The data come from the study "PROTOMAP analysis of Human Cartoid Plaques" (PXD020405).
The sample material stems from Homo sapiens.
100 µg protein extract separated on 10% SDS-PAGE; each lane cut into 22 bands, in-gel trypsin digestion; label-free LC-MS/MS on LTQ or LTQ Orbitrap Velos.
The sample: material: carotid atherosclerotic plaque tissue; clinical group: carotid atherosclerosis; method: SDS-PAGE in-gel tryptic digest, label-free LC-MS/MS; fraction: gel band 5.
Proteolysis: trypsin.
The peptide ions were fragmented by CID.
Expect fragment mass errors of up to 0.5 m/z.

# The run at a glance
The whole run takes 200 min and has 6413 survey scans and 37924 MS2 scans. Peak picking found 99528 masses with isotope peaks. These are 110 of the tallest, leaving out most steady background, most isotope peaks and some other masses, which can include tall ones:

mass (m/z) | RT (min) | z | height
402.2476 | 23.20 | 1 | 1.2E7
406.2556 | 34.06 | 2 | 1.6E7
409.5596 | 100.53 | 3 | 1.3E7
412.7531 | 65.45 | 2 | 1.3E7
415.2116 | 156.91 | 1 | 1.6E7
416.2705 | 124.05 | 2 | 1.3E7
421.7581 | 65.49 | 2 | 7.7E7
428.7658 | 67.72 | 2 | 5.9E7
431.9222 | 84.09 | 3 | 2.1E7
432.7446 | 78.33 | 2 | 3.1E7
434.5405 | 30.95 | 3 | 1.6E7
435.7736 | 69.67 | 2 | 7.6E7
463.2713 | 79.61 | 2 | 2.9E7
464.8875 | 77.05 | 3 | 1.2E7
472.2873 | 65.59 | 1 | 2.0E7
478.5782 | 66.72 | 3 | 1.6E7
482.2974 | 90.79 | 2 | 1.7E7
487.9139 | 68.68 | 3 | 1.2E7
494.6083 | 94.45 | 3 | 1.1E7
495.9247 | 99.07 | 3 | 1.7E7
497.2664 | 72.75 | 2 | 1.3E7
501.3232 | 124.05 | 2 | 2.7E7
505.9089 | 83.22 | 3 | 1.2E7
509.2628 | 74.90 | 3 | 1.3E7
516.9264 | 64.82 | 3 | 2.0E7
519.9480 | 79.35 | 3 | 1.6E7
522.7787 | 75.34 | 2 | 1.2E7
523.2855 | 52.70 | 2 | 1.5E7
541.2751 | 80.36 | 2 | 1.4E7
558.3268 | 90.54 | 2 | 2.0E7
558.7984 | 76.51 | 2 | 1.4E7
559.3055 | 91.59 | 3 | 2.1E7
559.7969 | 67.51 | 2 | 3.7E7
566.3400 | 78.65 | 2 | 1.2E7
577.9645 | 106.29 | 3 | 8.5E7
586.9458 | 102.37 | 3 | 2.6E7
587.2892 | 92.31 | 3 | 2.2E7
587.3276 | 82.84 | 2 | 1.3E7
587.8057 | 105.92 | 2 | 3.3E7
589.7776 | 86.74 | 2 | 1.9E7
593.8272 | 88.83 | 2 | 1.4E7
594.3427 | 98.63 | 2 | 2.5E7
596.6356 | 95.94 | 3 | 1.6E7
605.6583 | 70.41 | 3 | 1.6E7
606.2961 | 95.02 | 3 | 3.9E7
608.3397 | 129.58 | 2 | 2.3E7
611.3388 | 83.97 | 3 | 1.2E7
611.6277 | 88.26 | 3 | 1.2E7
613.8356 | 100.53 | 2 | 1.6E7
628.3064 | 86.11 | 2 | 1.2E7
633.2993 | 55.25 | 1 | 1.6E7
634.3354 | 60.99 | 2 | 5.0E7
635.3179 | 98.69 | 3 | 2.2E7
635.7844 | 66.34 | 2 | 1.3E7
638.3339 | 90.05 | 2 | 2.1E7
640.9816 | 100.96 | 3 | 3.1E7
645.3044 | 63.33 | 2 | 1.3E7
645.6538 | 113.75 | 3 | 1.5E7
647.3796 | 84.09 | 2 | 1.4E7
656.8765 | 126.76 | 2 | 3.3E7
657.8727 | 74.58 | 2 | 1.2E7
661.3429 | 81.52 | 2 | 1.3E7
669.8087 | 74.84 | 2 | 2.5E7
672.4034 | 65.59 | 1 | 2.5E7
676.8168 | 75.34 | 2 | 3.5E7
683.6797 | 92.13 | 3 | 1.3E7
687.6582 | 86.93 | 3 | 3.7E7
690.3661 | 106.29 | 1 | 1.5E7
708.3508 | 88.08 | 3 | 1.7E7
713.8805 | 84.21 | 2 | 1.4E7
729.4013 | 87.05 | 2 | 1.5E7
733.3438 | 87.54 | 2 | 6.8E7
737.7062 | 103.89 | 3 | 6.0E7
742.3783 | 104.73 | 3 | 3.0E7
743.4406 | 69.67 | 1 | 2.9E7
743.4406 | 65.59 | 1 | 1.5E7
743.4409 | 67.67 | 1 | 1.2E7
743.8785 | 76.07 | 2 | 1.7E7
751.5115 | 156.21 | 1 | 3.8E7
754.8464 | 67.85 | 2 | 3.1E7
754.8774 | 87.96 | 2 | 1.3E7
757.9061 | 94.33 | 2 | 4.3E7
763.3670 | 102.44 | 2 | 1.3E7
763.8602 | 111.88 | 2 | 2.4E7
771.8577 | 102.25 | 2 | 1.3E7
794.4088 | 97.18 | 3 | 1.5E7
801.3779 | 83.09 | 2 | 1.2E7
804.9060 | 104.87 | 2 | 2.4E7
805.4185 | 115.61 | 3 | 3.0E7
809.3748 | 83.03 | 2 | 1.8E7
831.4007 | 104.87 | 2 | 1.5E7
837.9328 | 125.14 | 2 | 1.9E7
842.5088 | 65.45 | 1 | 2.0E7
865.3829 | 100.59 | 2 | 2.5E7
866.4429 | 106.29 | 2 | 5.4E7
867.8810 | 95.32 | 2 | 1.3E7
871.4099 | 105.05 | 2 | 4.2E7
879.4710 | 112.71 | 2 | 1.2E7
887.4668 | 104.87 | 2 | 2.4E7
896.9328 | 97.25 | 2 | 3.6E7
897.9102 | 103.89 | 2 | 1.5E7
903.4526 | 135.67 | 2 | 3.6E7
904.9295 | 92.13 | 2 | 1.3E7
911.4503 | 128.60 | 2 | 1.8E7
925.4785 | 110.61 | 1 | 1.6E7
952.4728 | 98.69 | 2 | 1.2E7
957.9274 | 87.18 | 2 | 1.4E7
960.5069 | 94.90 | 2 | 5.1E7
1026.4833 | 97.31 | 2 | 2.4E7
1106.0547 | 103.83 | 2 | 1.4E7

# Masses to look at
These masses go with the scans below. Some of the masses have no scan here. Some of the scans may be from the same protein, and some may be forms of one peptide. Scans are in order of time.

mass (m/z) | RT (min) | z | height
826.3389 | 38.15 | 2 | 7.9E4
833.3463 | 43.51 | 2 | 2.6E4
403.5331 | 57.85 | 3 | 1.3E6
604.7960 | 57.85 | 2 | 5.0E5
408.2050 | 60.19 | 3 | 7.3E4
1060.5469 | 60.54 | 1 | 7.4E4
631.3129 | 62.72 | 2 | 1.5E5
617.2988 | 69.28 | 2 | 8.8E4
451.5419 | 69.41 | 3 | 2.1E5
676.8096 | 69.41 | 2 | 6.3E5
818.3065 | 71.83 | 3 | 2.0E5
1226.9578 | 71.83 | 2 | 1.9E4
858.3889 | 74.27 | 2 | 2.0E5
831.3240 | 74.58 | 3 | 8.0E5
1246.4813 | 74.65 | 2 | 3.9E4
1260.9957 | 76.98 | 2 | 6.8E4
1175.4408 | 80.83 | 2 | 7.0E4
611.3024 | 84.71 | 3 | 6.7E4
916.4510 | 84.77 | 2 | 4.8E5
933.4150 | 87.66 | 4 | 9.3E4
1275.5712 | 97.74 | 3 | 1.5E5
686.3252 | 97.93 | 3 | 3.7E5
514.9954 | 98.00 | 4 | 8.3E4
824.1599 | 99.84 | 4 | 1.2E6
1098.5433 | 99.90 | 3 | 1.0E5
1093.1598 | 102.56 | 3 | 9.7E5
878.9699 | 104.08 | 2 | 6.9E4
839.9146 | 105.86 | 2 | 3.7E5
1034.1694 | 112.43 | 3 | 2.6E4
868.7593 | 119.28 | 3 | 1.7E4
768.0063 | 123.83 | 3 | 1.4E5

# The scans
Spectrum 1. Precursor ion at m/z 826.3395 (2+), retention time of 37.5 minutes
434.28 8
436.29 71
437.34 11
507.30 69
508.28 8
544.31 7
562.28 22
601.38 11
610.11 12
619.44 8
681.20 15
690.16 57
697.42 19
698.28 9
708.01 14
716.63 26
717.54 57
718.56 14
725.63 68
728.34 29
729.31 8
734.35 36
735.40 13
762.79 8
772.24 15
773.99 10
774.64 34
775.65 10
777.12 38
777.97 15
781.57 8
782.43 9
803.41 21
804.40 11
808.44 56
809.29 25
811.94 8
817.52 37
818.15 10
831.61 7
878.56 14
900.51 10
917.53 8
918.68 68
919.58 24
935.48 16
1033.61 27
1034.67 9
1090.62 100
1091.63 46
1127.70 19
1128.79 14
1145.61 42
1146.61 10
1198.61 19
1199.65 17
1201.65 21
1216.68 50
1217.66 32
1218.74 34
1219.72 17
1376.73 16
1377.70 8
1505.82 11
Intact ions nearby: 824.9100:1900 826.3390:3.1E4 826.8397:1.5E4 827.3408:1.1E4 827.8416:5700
Annotation: 434.28 = b4; 436.29 = y3; 437.34 = y3 iso1; 507.30 = y4; 508.28 = y4 iso1; 544.31 = b5-H2O; 562.28 = b5; 601.38 = b6-H2O; 610.11 = y12(2+); 619.44 = b6; 690.16 = y13(2+); 716.63 = y14-H2O(2+); 717.54 = y6; 718.56 = y6 iso1; 725.63 = y14(2+); 734.35 = b7; 735.40 = b7 iso1; 774.64 = y7; 775.65 = y7 iso1; 803.41 = b8-H2O; 817.52 = parent-H2O(2+); 831.61 = y8; 878.56 = b9; 917.53 = b10-H2O; 918.68 = y9; 919.58 = y9 iso1; 935.48 = b10; 1033.61 = y10; 1034.67 = y10 iso1; 1090.62 = y11; 1091.63 = y11 iso1; 1145.61 = b12; 1146.61 = b12 iso1; 1198.61 = b13-H2O; 1201.65 = y12-NH3; 1216.68 = b13; 1217.66 = b13 iso1; 1218.74 = y12; 1219.72 = y12 iso1; 1376.73 = b14; 1377.70 = b14 iso1; 1505.82 = b15
Peptide candidates:
1. SDAC(cam)QGDSGGPLAC(cam)EK (0.99)

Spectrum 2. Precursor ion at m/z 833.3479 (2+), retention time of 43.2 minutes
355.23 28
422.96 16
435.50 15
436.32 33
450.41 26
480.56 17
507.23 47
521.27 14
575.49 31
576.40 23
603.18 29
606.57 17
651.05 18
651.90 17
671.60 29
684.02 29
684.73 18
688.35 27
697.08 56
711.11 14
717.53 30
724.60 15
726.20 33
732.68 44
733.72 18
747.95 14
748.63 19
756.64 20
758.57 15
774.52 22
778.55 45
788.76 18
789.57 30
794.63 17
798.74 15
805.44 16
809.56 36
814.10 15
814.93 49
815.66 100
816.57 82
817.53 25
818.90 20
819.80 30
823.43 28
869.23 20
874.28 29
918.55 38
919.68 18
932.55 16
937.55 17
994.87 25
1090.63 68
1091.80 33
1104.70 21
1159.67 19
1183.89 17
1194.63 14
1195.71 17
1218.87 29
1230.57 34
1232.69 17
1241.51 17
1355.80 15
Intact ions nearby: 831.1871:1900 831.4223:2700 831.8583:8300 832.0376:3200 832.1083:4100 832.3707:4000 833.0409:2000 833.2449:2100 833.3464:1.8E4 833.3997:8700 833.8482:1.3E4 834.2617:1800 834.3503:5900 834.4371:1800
Relative to scan 1, this peptide measures about 14.02 Da heavier. Shared peaks include scan 1's y3, y4, y6, y7, y9, y11 and y12. Moved by the same mass, divided by the ion's charge: scan 1's b12 to 1159.67, b13 to 1230.57, y13(2+) to 697.08, y14(2+) to 732.68.
Annotation: 436.32 = y3; 507.23 = y4; 697.08 = y13(2+); 717.53 = y6; 732.68 = y14(2+); 774.52 = y7; 874.28 = b9-H2O; 918.55 = y9; 919.68 = y9 iso1; 1090.63 = y11; 1091.80 = y11 iso1; 1159.67 = b12; 1218.87 = y12; 1230.57 = b13
Peptide candidates:
1. SDAC(pam)QGDSGGPLAC(cam)EK (0.90)

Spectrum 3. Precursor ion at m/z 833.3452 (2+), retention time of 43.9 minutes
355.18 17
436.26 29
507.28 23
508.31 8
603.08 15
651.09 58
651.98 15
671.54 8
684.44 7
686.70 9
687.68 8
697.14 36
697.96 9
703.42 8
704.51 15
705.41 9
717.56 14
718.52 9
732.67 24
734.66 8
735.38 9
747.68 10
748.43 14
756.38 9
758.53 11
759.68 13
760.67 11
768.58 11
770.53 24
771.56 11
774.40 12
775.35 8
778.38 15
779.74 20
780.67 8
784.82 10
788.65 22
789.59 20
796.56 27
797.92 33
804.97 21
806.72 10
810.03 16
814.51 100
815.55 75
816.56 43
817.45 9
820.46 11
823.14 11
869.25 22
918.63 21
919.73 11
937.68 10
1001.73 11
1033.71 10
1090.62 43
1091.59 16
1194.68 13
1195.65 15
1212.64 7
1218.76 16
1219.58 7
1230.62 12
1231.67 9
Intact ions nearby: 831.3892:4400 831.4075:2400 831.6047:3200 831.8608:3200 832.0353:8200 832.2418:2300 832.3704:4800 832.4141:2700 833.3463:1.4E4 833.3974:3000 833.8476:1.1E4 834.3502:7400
Same precursor as scan 2. The peaks in common include that scan's y4, y6, y7, y9, y11, y12, y13(2+) and y14(2+).
Annotation: 436.26 = y3; 507.28 = y4; 508.31 = y4 iso1; 697.14 = y13(2+); 717.56 = y6; 732.67 = y14(2+); 748.43 = b7; 774.40 = y7; 775.35 = y7 iso1; 814.51 = y8-NH3; 918.63 = y9; 919.73 = y9 iso1; 1033.71 = y10; 1090.62 = y11; 1091.59 = y11 iso1; 1212.64 = b13-H2O; 1218.76 = y12; 1219.58 = y12 iso1; 1230.62 = b13; 1231.67 = b13 iso1
Peptide candidates:
1. SDAC(pam)QGDSGGPLAC(cam)EK (0.90)

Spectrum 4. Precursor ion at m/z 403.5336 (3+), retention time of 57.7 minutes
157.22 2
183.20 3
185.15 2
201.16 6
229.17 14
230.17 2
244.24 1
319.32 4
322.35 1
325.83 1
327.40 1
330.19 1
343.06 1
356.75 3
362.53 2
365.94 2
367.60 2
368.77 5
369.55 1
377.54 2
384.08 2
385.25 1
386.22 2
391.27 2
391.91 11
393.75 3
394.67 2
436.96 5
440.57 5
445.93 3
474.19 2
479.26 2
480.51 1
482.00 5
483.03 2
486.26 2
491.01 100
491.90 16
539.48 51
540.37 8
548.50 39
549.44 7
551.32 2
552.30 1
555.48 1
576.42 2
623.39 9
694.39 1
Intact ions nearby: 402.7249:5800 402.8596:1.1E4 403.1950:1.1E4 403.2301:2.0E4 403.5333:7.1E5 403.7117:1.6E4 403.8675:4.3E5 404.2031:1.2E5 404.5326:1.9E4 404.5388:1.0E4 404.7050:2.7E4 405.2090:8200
Annotation: 201.16 = a2; 229.17 = b2; 319.32 = y3; 356.75 = b6-H2O(2+); 440.57 = y7(2+); 445.93 = b7(2+); 479.26 = y4; 491.01 = y8(2+); 539.48 = y9-H2O(2+); 548.50 = y9(2+)
Peptide candidates:
1. LDTRPFC(cam)SGR (0.99)

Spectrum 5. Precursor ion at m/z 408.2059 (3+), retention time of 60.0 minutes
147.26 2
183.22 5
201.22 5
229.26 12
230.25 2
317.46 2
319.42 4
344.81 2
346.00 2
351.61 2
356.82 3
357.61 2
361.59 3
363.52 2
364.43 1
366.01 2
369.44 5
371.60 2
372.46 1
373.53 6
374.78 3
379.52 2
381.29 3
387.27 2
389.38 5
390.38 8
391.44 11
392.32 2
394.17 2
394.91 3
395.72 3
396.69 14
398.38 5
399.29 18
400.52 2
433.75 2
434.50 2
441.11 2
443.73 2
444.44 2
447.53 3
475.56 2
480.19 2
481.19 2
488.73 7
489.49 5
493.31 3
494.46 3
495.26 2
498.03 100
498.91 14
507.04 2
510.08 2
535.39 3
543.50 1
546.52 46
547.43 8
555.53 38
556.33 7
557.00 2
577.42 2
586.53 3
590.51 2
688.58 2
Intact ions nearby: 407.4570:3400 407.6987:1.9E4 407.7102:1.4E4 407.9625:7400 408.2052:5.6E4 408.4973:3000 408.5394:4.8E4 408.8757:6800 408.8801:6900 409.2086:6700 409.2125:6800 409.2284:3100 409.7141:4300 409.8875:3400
Annotation: 201.22 = a2; 229.26 = b2; 319.42 = y3; 369.44 = y6(2+); 447.53 = y7(2+); 493.31 = y4; 498.03 = y8(2+); 546.52 = y9-H2O(2+); 555.53 = y9(2+)
Peptide candidates:
1. LDTRPFC(pam)SGR (0.40)

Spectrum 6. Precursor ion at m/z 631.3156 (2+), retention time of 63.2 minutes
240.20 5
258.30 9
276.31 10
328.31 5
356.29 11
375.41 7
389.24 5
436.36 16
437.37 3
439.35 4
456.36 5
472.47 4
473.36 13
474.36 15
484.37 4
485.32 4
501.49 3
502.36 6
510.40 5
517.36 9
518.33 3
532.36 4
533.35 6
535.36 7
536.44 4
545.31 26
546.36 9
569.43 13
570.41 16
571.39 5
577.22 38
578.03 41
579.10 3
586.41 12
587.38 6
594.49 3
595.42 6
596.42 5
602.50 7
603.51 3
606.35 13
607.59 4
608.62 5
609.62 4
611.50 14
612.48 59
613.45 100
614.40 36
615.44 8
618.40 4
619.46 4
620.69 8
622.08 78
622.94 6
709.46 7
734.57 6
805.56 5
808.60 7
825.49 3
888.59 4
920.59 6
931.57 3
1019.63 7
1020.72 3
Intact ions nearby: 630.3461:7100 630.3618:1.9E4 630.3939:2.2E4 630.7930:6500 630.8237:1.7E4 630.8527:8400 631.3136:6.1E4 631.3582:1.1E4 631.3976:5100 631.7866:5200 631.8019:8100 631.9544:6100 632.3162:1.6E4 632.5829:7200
Annotation: 258.30 = y2-H2O; 276.31 = y2; 436.36 = y3; 437.37 = y3 iso1; 439.35 = b4-NH3; 456.36 = b4; 517.36 = y4-H2O; 535.36 = y4; 606.35 = y5; 622.08 = parent-H2O(2+); 709.46 = b7-NH3; 734.57 = y6; 805.56 = y7; 808.60 = b8-NH3; 825.49 = b8; 920.59 = y8; 1019.63 = y9; 1020.72 = y9 iso1
Peptide candidates:
1. QIVDAQAVC(cam)TR picked at isotope +1 (0.80)
2. Q(deam)IVDAQAVC(cam)TR (0.10)

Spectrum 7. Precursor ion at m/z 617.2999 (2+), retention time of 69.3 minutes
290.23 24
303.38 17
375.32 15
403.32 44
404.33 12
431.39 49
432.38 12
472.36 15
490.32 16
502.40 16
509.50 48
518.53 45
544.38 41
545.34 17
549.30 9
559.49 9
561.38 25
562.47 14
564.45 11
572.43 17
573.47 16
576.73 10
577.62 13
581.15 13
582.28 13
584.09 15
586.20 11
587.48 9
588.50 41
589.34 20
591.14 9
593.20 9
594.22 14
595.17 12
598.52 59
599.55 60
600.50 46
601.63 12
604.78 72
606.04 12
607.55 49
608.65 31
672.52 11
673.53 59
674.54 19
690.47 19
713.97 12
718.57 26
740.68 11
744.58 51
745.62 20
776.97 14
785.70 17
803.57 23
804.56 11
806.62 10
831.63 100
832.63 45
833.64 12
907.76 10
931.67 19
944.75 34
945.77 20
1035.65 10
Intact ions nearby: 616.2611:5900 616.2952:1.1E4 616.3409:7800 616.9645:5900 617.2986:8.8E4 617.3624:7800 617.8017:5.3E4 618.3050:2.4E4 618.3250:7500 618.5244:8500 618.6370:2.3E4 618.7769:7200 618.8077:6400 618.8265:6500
Annotation: 290.23 = b2; 303.38 = y2; 375.32 = a3; 403.32 = b3; 404.33 = b3 iso1; 431.39 = y3; 432.38 = y3 iso1; 472.36 = b4-H2O; 490.32 = b4; 544.38 = y4; 545.34 = y4 iso1; 561.38 = b5; 672.52 = b6-H2O; 673.53 = y5; 674.54 = y5 iso1; 690.47 = b6; 744.58 = y6; 745.62 = y6 iso1; 803.57 = b7; 804.56 = b7 iso1; 831.63 = y7; 832.63 = y7 iso1; 931.67 = b8; 944.75 = y8; 945.77 = y8 iso1
Peptide candidates:
1. C(pam)DISAEIQQR (0.70)

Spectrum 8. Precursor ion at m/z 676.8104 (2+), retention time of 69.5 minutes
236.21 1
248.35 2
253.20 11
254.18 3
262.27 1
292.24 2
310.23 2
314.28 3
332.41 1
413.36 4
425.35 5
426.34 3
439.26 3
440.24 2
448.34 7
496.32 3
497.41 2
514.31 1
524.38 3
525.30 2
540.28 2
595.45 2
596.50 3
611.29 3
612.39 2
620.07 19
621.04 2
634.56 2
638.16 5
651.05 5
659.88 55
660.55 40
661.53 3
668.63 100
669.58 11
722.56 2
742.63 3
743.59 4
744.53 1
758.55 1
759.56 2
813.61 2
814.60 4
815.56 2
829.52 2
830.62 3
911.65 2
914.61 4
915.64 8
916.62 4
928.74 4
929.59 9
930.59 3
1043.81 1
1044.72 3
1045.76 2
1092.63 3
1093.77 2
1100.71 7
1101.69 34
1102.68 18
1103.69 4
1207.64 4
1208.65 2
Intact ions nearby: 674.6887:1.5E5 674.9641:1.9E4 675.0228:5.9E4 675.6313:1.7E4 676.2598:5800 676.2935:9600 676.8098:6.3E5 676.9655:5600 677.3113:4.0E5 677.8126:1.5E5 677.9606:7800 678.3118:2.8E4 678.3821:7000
Annotation: 253.20 = b2; 262.27 = y2; 292.24 = b3-H2O; 310.23 = b3; 425.35 = y3; 439.26 = b4; 524.38 = y4; 540.28 = b5; 595.45 = y5; 611.29 = b6; 742.63 = y6; 813.61 = y7; 829.52 = b8; 914.61 = y8; 1100.71 = y10
Peptide candidates:
1. DHGETAFAVYDK (0.99)

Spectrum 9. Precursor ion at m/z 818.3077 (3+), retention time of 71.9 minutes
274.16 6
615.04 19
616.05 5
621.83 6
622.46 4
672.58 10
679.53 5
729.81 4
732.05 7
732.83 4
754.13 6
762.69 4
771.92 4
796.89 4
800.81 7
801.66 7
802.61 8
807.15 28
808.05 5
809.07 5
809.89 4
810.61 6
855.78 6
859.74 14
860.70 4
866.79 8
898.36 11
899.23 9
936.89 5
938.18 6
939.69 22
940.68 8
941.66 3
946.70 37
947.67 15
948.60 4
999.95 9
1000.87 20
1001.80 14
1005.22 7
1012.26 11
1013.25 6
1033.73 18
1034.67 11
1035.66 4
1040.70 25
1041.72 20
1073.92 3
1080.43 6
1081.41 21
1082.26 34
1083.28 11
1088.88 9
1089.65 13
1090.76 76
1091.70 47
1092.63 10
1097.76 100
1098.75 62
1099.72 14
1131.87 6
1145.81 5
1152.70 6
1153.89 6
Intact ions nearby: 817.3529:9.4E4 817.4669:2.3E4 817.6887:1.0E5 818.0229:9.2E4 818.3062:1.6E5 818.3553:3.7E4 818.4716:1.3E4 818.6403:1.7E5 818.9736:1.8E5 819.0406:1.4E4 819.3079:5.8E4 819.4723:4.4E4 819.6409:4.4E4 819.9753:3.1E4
Annotation: 615.04 = y10(2+); 672.58 = y11(2+); 729.81 = y12(2+); 859.74 = y14(2+); 866.79 = b15(2+); 946.70 = y15(2+); 1012.26 = y16(2+); 1040.70 = y17(2+); 1082.26 = b18(2+); 1097.76 = y18(2+)
Peptide candidates:
1. C(cam)VNGMC(pam)VC(cam)DDGYTGEDC(cam)RDR (0.90)

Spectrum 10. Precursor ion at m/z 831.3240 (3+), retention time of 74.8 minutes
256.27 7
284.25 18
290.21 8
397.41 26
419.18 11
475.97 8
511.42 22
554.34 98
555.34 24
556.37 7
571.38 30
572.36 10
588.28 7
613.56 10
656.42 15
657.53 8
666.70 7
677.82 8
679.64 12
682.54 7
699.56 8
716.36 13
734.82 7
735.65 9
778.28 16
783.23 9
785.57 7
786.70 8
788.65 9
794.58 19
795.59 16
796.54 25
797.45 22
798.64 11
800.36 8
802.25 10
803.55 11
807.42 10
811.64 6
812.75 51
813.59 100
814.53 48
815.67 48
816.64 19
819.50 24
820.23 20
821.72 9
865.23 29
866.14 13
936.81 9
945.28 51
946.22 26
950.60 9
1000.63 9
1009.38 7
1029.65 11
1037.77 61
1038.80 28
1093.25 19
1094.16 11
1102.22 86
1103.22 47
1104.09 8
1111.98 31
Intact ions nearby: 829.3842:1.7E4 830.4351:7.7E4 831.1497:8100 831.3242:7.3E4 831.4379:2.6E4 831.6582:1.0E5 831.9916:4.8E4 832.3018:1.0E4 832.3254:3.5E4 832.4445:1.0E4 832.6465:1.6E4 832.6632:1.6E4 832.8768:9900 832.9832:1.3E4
Annotation: 290.21 = b2; 419.18 = b3; 475.97 = y8(2+) or b4; 511.42 = y9(2+); 613.56 = y11(2+); 677.82 = y12(2+); 735.65 = y13(2+); 778.28 = y20(3+); 794.58 = y6; 800.36 = b14(2+); 815.67 = y14(2+); 865.23 = y15(2+); 945.28 = y16(2+); 950.60 = y8; 1009.38 = y17(2+); 1037.77 = y18(2+); 1102.22 = y19(2+)
Peptide candidates:
1. C(cam)EEGQC(cam)VC(cam)DEGFAGVDC(cam)SEKR (0.99)

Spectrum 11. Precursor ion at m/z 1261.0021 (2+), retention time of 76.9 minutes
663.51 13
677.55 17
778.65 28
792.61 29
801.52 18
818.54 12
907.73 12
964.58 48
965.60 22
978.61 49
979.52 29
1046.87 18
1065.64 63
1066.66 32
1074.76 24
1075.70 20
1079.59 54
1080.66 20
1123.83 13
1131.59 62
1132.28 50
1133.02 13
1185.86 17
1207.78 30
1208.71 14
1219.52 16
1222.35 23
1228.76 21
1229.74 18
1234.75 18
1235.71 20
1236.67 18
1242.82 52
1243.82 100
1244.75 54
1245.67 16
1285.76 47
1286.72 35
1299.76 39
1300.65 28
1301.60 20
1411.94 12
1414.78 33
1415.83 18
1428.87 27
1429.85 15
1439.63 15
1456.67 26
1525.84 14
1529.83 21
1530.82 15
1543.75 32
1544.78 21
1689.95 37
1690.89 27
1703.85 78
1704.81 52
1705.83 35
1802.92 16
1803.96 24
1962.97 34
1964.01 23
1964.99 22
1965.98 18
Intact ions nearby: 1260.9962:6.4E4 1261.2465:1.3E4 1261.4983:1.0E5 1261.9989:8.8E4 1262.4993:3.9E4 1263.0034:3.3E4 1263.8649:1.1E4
Annotation: 677.55 = y5; 792.61 = y6; 801.52 = b7-NH3; 818.54 = b7; 978.61 = y8; 979.52 = y8 iso1; 1065.64 = y18-H2O(2+) or a9; 1074.76 = y18(2+); 1079.59 = y9; 1080.66 = y9 iso1; 1131.59 = y19(2+); 1242.82 = y10; 1299.76 = y11; 1300.65 = y11 iso1; 1428.87 = y12; 1429.85 = y12 iso1; 1543.75 = y13 or b13; 1703.85 = y14; 1704.81 = y14 iso1; 1802.92 = y15; 1962.97 = y16; 1964.01 = y16 iso1
Peptide candidates:
1. C(cam)VNGQC(cam)VC(cam)DEGYTGEDC(pam)SQLR (0.70)

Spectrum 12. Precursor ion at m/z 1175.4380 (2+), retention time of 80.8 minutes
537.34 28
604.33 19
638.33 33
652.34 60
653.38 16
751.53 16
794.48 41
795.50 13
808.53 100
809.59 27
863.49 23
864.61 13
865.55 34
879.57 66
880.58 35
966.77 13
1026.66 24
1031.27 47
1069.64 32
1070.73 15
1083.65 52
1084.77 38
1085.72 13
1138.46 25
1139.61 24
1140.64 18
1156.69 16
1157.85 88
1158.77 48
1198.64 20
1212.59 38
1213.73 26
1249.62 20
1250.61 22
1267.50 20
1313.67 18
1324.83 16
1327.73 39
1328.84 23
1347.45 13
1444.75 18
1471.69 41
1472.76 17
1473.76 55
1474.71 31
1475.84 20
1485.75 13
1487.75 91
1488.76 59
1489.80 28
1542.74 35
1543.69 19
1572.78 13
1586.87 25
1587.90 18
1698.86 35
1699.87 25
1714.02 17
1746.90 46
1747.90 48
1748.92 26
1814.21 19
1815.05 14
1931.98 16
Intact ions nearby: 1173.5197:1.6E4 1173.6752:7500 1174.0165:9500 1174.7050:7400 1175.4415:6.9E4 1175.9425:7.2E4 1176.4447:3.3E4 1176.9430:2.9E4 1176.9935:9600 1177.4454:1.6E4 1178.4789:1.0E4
Annotation: none
Peptide candidates: unassigned

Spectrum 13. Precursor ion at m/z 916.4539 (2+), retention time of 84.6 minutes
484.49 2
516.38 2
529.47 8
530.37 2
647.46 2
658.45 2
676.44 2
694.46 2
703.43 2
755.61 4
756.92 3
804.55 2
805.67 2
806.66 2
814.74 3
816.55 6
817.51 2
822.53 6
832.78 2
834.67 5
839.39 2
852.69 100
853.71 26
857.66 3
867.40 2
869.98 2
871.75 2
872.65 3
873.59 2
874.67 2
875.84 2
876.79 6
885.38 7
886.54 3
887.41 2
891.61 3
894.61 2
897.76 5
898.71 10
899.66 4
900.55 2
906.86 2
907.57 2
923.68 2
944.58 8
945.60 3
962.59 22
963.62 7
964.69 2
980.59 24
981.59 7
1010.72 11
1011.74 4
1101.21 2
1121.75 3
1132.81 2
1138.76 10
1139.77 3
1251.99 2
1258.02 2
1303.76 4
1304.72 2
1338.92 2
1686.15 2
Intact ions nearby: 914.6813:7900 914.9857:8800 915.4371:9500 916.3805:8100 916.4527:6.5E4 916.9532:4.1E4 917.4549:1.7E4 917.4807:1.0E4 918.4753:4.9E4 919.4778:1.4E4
Annotation: 529.47 = y5; 530.37 = y5 iso1; 676.44 = b6-H2O; 694.46 = b6; 755.61 = y7; 804.55 = b7-H2O; 822.53 = b7; 834.67 = y8-H2O; 852.69 = y8; 853.71 = y8 iso1; 891.61 = b8-H2O; 907.57 = parent-H2O(2+); 962.59 = b9-H2O; 980.59 = b9; 981.59 = b9 iso1; 1010.72 = y10; 1011.74 = y10 iso1; 1121.75 = y11-NH3; 1138.76 = y11; 1139.77 = y11 iso1; 1303.76 = b12; 1304.72 = b12 iso1
Peptide candidates:
1. TSMC(pam)SIQSAPPEPATLK (0.90)

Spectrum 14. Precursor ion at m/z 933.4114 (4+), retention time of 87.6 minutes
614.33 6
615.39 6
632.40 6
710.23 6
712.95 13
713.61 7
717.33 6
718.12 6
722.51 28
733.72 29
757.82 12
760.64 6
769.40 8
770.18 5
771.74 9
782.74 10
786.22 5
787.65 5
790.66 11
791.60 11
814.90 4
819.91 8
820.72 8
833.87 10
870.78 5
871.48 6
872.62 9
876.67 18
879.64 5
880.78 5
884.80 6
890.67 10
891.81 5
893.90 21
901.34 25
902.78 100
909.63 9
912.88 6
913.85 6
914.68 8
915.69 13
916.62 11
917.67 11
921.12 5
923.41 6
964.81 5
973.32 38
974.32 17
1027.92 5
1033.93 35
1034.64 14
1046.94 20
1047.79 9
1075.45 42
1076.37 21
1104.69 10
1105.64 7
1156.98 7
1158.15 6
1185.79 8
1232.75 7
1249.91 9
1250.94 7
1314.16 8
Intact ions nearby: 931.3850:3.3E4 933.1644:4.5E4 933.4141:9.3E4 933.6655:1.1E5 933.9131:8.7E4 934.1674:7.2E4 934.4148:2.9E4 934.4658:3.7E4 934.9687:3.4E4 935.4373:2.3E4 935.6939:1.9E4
Annotation: 632.40 = b7; 757.82 = y14(2+); 771.74 = y22(3+); 782.74 = y7; 833.87 = y24(3+); 872.62 = y16(2+); 876.67 = b9 or y25(3+); 879.64 = y8; 901.34 = y17(2+); 973.32 = y19(2+); 1033.93 = y29(3+); 1046.94 = y20(2+); 1075.45 = y21(2+); 1104.69 = b11; 1105.64 = b11 iso1; 1156.98 = y22(2+); 1249.91 = y24(2+); 1314.16 = y25(2+)
Peptide candidates:
1. QGSGSSQPM(ox)EVQ(deam)EGYGFGSGDDPYSSAEPHVSGVKR (0.20)
2. QGSGSSQPM(ox)EVQEGYGFGSGDDPYSSAEPHVSGVKR(cit) (0.05)
The site of the modification is ambiguous.

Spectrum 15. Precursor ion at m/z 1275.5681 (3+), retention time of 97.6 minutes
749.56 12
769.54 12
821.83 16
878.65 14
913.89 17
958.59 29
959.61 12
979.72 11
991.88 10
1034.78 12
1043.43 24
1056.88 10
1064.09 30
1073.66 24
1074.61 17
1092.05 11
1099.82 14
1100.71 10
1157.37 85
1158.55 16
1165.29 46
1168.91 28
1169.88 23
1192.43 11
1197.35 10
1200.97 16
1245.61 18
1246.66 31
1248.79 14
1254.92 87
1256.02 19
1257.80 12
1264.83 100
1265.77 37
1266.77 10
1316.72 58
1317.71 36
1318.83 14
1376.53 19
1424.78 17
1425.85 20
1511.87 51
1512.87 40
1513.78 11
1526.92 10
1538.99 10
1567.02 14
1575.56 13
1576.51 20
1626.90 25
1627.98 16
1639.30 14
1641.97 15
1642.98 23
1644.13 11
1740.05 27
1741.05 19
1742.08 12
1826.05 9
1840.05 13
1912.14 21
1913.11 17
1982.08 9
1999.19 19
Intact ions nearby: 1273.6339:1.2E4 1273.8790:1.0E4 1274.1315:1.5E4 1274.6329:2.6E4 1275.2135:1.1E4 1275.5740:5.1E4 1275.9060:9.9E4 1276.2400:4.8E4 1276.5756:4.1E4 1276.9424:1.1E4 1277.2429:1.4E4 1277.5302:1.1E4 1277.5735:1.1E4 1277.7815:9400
Annotation: 749.56 = y7; 878.65 = y8; 958.59 = b9; 959.61 = b9 iso1; 979.72 = y9; 1034.78 = b20-H2O(2+); 1056.88 = y20(2+); 1073.66 = b10; 1074.61 = b10 iso1; 1157.37 = b22(2+); 1192.43 = b23-H2O(2+); 1254.92 = y24(2+); 1264.83 = y12; 1265.77 = y12 iso1; 1424.78 = y13; 1511.87 = y14; 1512.87 = y14 iso1; 1538.99 = b29(2+); 1567.02 = y30-H2O(2+); 1626.90 = y15; 1627.98 = y15 iso1; 1642.98 = b15; 1644.13 = b15 iso1; 1740.05 = y16; 1741.05 = y16 iso1; 1840.05 = b35(2+); 1912.14 = y18; 1913.11 = y18 iso1; 1999.19 = y19
Peptide candidates:
1. SEDSKKPADDQ(deam)DPIDALSGDLDSC(cam)PSTTETSQNTAK (0.75)

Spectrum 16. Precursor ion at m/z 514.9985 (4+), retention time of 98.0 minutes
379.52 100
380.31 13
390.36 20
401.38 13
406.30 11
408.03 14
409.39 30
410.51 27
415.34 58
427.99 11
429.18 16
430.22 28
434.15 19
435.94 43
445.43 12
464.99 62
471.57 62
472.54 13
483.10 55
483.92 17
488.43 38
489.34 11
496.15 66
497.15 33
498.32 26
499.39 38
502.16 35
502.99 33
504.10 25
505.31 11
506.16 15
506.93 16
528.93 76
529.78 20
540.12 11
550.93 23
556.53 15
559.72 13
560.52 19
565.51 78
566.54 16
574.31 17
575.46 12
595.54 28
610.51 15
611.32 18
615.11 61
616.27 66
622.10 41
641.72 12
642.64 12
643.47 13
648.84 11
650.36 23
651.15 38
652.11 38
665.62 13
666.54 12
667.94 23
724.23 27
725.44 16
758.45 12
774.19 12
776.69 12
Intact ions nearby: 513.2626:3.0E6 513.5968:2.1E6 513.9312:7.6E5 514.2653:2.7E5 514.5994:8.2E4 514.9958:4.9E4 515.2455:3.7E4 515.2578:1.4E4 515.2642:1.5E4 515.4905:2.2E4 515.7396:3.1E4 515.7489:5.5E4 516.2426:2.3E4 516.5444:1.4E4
Annotation: 390.36 = y4; 415.34 = b8(2+); 464.99 = b9(2+); 540.12 = b5; 565.51 = y10(2+); 611.32 = b6; 615.11 = y11(2+); 650.36 = y12(2+); 667.94 = b12(2+); 758.45 = b7
Peptide candidates:
1. DHGETAFAVYDKFSVGDAK (0.99)

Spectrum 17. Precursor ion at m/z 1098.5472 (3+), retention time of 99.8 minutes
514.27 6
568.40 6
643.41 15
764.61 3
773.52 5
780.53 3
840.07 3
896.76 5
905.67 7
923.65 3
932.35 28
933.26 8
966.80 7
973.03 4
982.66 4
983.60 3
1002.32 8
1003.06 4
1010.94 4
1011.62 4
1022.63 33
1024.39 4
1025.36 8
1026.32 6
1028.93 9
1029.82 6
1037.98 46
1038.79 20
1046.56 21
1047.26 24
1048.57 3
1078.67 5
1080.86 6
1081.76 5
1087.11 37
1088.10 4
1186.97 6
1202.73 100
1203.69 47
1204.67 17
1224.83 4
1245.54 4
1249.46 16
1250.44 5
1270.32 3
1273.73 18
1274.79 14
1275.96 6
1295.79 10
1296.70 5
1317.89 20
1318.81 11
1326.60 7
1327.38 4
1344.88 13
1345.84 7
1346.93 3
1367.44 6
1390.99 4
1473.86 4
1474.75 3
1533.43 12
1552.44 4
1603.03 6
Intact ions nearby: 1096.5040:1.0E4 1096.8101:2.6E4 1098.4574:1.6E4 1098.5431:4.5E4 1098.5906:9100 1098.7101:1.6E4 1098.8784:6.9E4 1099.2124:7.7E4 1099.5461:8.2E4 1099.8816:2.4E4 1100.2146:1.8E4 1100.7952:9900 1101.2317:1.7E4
Annotation: 514.27 = y4; 568.40 = b6; 643.41 = y5; 780.53 = b8-NH3; 905.67 = y7; 1022.63 = y29(3+); 1037.98 = b21-H2O(2+) or b21-NH3(2+); 1046.56 = b21(2+); 1202.73 = y10; 1203.69 = y10 iso1; 1249.46 = y23(2+); 1273.73 = y11; 1274.79 = y11 iso1; 1344.88 = y12; 1345.84 = y12 iso1; 1390.99 = b27(2+); 1473.86 = y13; 1474.75 = y13 iso1; 1603.03 = y14
Peptide candidates:
1. QTPSGPTKPSEGPAKVEEEAAPSIFDEPLER (0.90)

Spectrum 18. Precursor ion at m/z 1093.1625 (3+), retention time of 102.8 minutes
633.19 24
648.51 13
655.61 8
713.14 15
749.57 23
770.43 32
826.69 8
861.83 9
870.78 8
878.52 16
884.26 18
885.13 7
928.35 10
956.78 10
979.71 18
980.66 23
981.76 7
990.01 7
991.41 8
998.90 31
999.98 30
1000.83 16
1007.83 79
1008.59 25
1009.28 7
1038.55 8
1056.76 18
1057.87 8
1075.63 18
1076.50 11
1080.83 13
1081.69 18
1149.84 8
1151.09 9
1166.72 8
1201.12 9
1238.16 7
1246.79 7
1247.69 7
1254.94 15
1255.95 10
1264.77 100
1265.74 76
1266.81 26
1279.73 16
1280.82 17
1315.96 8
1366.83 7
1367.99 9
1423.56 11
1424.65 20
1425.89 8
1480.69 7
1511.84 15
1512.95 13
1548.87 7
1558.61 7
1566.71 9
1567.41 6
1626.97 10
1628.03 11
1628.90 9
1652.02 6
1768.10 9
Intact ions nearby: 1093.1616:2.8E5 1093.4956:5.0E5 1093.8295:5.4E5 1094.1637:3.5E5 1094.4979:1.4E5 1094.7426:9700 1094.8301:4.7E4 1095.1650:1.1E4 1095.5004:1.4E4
Annotation: 633.19 = y12(2+); 648.51 = y6; 655.61 = b6; 749.57 = y7; 826.69 = b16(2+); 870.78 = y16(2+); 878.52 = y8; 884.26 = b17(2+); 928.35 = y17(2+); 956.78 = y18(2+); 979.71 = y9; 980.66 = b9; 981.76 = b9 iso1; 1007.83 = b19(2+); 1056.76 = y20(2+); 1166.72 = b11; 1246.79 = y12-H2O; 1247.69 = y12-NH3; 1254.94 = y24(2+); 1264.77 = y12; 1265.74 = y12 iso1; 1279.73 = b12; 1315.96 = b25(2+); 1366.83 = b13; 1423.56 = b27(2+); 1511.84 = y14; 1512.95 = y14 iso1; 1626.97 = y15; 1628.03 = y15 iso1; 1652.02 = b16
Peptide candidates:
1. KPADDQDPIDALSGDLDSC(cam)PSTTETSQNTAK (0.99)

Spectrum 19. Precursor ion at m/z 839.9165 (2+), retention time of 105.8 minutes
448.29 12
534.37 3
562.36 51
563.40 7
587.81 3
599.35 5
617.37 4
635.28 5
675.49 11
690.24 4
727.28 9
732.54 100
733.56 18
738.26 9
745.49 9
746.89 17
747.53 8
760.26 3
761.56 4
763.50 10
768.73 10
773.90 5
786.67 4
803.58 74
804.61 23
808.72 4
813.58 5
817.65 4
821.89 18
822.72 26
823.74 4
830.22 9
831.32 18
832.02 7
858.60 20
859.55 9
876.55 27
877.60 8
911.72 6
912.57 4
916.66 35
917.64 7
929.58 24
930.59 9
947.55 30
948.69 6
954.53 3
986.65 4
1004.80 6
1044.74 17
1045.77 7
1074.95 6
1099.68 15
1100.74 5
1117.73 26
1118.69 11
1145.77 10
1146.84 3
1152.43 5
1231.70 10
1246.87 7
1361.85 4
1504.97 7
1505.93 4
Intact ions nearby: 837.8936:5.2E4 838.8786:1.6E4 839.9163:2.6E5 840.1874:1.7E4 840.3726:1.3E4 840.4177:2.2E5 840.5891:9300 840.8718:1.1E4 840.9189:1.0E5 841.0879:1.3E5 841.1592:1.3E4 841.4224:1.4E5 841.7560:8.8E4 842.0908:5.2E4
Annotation: 562.36 = b5; 563.40 = b5 iso1; 675.49 = b6; 745.49 = y6-H2O; 763.50 = y6; 786.67 = b7-NH3; 803.58 = b7; 804.61 = b7 iso1; 831.32 = parent-H2O(2+); 858.60 = y7-H2O; 859.55 = y7-H2O iso1; 876.55 = y7; 877.60 = y7 iso1; 916.66 = b8; 917.64 = b8 iso1; 986.65 = y8-H2O; 1099.68 = y9-H2O; 1117.73 = y9; 1118.69 = y9 iso1; 1246.87 = y10-H2O; 1361.85 = y11-NH3; 1504.97 = b13; 1505.93 = b13 iso1
Peptide candidates:
1. KDGNFLKLPDTDC(cam)R (0.60)
2. YFAHRRTWDAAER (0.05)
Different peptides fit this precursor.

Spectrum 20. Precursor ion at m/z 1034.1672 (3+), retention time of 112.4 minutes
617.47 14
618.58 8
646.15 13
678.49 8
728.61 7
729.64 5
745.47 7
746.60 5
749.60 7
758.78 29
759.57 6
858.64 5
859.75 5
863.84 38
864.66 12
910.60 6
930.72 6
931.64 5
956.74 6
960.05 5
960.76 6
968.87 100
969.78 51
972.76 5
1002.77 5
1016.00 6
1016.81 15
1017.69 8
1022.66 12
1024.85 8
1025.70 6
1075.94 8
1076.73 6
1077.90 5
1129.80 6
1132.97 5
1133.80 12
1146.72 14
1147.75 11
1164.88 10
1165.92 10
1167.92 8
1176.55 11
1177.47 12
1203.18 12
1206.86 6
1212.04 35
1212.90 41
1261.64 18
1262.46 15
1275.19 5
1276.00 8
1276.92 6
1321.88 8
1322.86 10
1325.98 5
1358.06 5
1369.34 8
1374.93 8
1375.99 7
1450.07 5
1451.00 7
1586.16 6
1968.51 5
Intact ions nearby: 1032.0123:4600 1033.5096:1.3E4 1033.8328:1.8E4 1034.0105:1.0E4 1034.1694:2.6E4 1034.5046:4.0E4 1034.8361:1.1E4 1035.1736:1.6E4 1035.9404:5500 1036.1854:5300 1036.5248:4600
Annotation: 678.49 = b6; 749.60 = b7; 863.84 = y15(2+); 968.87 = y17(2+); 1016.81 = y18-H2O(2+); 1146.72 = b11-H2O; 1164.88 = b11; 1167.92 = y21-H2O(2+); 1176.55 = y10-H2O or y21(2+); 1203.18 = y22-H2O(2+); 1212.04 = y22(2+); 1261.64 = b12 or y23(2+); 1325.98 = y24(2+); 1369.34 = y25(2+); 1374.93 = b13; 1375.99 = b13 iso1
Peptide candidates:
1. SEFSQVASNTIPLPLPQPNTC(cam)KDN(deam)GPC(cam)K (0.75)
2. SEFSQVASNTIPLPLPQPN(deam)TC(cam)KDNGPC(cam)K (0.10)
The site of the modification is ambiguous.

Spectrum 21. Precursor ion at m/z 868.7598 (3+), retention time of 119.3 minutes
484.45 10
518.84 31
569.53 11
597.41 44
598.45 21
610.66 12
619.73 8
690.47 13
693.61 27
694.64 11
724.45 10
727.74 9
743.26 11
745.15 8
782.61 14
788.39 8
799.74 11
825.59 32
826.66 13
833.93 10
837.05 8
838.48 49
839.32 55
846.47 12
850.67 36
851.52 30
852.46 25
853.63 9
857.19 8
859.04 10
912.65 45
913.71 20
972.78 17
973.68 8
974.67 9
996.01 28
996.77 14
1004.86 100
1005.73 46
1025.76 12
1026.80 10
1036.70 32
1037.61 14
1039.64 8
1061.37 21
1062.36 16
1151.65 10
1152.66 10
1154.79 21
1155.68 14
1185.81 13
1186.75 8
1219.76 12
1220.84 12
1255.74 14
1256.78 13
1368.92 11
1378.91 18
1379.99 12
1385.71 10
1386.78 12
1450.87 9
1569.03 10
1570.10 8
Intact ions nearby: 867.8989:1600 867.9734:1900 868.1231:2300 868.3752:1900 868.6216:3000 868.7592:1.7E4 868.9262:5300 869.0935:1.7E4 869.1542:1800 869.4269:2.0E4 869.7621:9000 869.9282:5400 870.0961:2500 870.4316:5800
Annotation: 484.45 = b4; 518.84 = y9(2+); 597.41 = b5; 598.45 = b5 iso1; 610.66 = b11(2+); 619.73 = y11(2+); 693.61 = y12(2+); 724.45 = y6; 727.74 = b13(2+); 743.26 = y13(2+); 799.74 = y14(2+); 833.93 = b15(2+); 1004.86 = y18(2+); 1036.70 = y9; 1037.61 = y9 iso1; 1061.37 = y19(2+); 1151.65 = y10; 1219.76 = b11; 1220.84 = b11 iso1; 1385.71 = y12; 1569.03 = b14; 1570.10 = b14 iso1
Peptide candidates:
1. LEQILPNAQLVFSDPSQC(cam)DSNTK (0.99)

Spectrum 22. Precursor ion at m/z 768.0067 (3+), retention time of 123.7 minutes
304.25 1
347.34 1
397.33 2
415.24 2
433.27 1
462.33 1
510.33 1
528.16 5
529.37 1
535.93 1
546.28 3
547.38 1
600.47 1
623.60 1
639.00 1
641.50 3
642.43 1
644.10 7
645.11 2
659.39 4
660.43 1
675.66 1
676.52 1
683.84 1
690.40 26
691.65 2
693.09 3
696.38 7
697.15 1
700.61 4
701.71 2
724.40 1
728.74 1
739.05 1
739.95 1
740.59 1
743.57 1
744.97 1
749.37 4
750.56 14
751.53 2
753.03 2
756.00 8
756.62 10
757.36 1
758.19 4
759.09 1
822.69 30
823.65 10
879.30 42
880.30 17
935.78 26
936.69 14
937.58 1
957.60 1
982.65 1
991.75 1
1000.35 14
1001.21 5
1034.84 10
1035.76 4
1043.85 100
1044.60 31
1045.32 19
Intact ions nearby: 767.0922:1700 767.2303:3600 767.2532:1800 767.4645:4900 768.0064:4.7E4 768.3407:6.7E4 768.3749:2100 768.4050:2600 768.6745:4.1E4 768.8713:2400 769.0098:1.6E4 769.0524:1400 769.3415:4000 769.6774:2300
Annotation: 415.24 = b4-H2O; 528.16 = b5-H2O; 546.28 = b5; 547.38 = b5 iso1; 644.10 = y10(2+); 659.39 = b6; 660.43 = b6 iso1; 700.61 = y11(2+); 756.00 = y12-H2O(2+); 822.69 = y13(2+); 879.30 = y14(2+); 935.78 = y15(2+); 1000.35 = y16(2+); 1034.84 = y17-H2O(2+) or y17-NH3(2+); 1043.85 = y17(2+)
Peptide candidates:
1. SESELIDELSEDFDRSEC(pam)K (0.70)

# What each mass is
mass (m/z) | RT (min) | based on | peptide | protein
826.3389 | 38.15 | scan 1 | SDAC(cam)QGDSGGPLAC(cam)EK | HGFAC
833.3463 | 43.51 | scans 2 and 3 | SDAC(pam)QGDSGGPLAC(cam)EK | HGFAC
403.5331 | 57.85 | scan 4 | LDTRPFC(cam)SGR | TNC
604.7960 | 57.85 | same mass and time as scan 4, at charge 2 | LDTRPFC(cam)SGR | TNC
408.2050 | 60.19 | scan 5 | LDTRPFC(pam)SGR (only a guess) | TNC, if the peptide is right
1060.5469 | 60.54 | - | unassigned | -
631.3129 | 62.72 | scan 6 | QIVDAQAVC(cam)TR picked at isotope +1 (modification uncertain) | PML
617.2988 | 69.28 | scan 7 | C(pam)DISAEIQQR (uncertain) | PML, if the peptide is right
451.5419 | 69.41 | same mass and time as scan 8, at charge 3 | DHGETAFAVYDK | TNC
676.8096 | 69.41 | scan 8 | DHGETAFAVYDK | TNC
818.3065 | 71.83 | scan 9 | C(cam)VNGMC(pam)VC(cam)DDGYTGEDC(cam)RDR | TNC
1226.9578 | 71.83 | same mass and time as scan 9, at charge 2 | C(cam)VNGMC(pam)VC(cam)DDGYTGEDC(cam)RDR | TNC
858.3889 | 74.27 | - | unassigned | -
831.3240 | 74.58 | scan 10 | C(cam)EEGQC(cam)VC(cam)DEGFAGVDC(cam)SEKR | TNC
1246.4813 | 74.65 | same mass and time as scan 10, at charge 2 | C(cam)EEGQC(cam)VC(cam)DEGFAGVDC(cam)SEKR | TNC
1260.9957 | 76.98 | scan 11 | C(cam)VNGQC(cam)VC(cam)DEGYTGEDC(pam)SQLR (uncertain) | TNC, if the peptide is right
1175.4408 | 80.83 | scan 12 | unassigned | -
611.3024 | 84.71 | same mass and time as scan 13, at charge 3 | TSMC(pam)SIQSAPPEPATLK | CAST
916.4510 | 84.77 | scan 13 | TSMC(pam)SIQSAPPEPATLK | CAST
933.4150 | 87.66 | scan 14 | QGSGSSQPM(ox)EVQ(deam)EGYGFGSGDDPYSSAEPHVSGVKR (only a guess) | TRIM28, if the peptide is right
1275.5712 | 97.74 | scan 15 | SEDSKKPADDQ(deam)DPIDALSGDLDSC(cam)PSTTETSQNTAK (uncertain) | CAST, if the peptide is right
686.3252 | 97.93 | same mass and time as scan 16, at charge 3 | DHGETAFAVYDKFSVGDAK | TNC
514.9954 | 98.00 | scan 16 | DHGETAFAVYDKFSVGDAK | TNC
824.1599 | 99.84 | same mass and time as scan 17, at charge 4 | QTPSGPTKPSEGPAKVEEEAAPSIFDEPLER | LMOD1
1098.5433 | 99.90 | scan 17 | QTPSGPTKPSEGPAKVEEEAAPSIFDEPLER | LMOD1
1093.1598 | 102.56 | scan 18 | KPADDQDPIDALSGDLDSC(cam)PSTTETSQNTAK | CAST
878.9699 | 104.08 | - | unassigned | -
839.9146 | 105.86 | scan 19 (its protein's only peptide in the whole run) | KDGNFLKLPDTDC(cam)R (uncertain) | B3GALT5, if the peptide is right (rests on one peptide)
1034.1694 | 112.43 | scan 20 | SEFSQVASNTIPLPLPQPNTC(cam)KDN(deam)GPC(cam)K (site uncertain) | FBLN2
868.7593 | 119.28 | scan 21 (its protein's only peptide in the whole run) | LEQILPNAQLVFSDPSQC(cam)DSNTK | FCHO2 (rests on one peptide)
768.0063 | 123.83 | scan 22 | SESELIDELSEDFDRSEC(pam)K (uncertain) | CAST, if the peptide is right

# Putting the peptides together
- Scans 4, 8, 9, 10 and 16: 5 peptides of Tenascin (TNC, P24821). These scans cover residues 155-164, 356-376, 480-499 and 2078-2096 of its 2201 residues. Scans 5 and 11 may belong here too.
- Scans 13 and 18: 2 peptides of Calpastatin (CAST, P20810). These scans cover residues 410-426 and 643-673 of its 708 residues. Scans 15 and 22 may belong here too.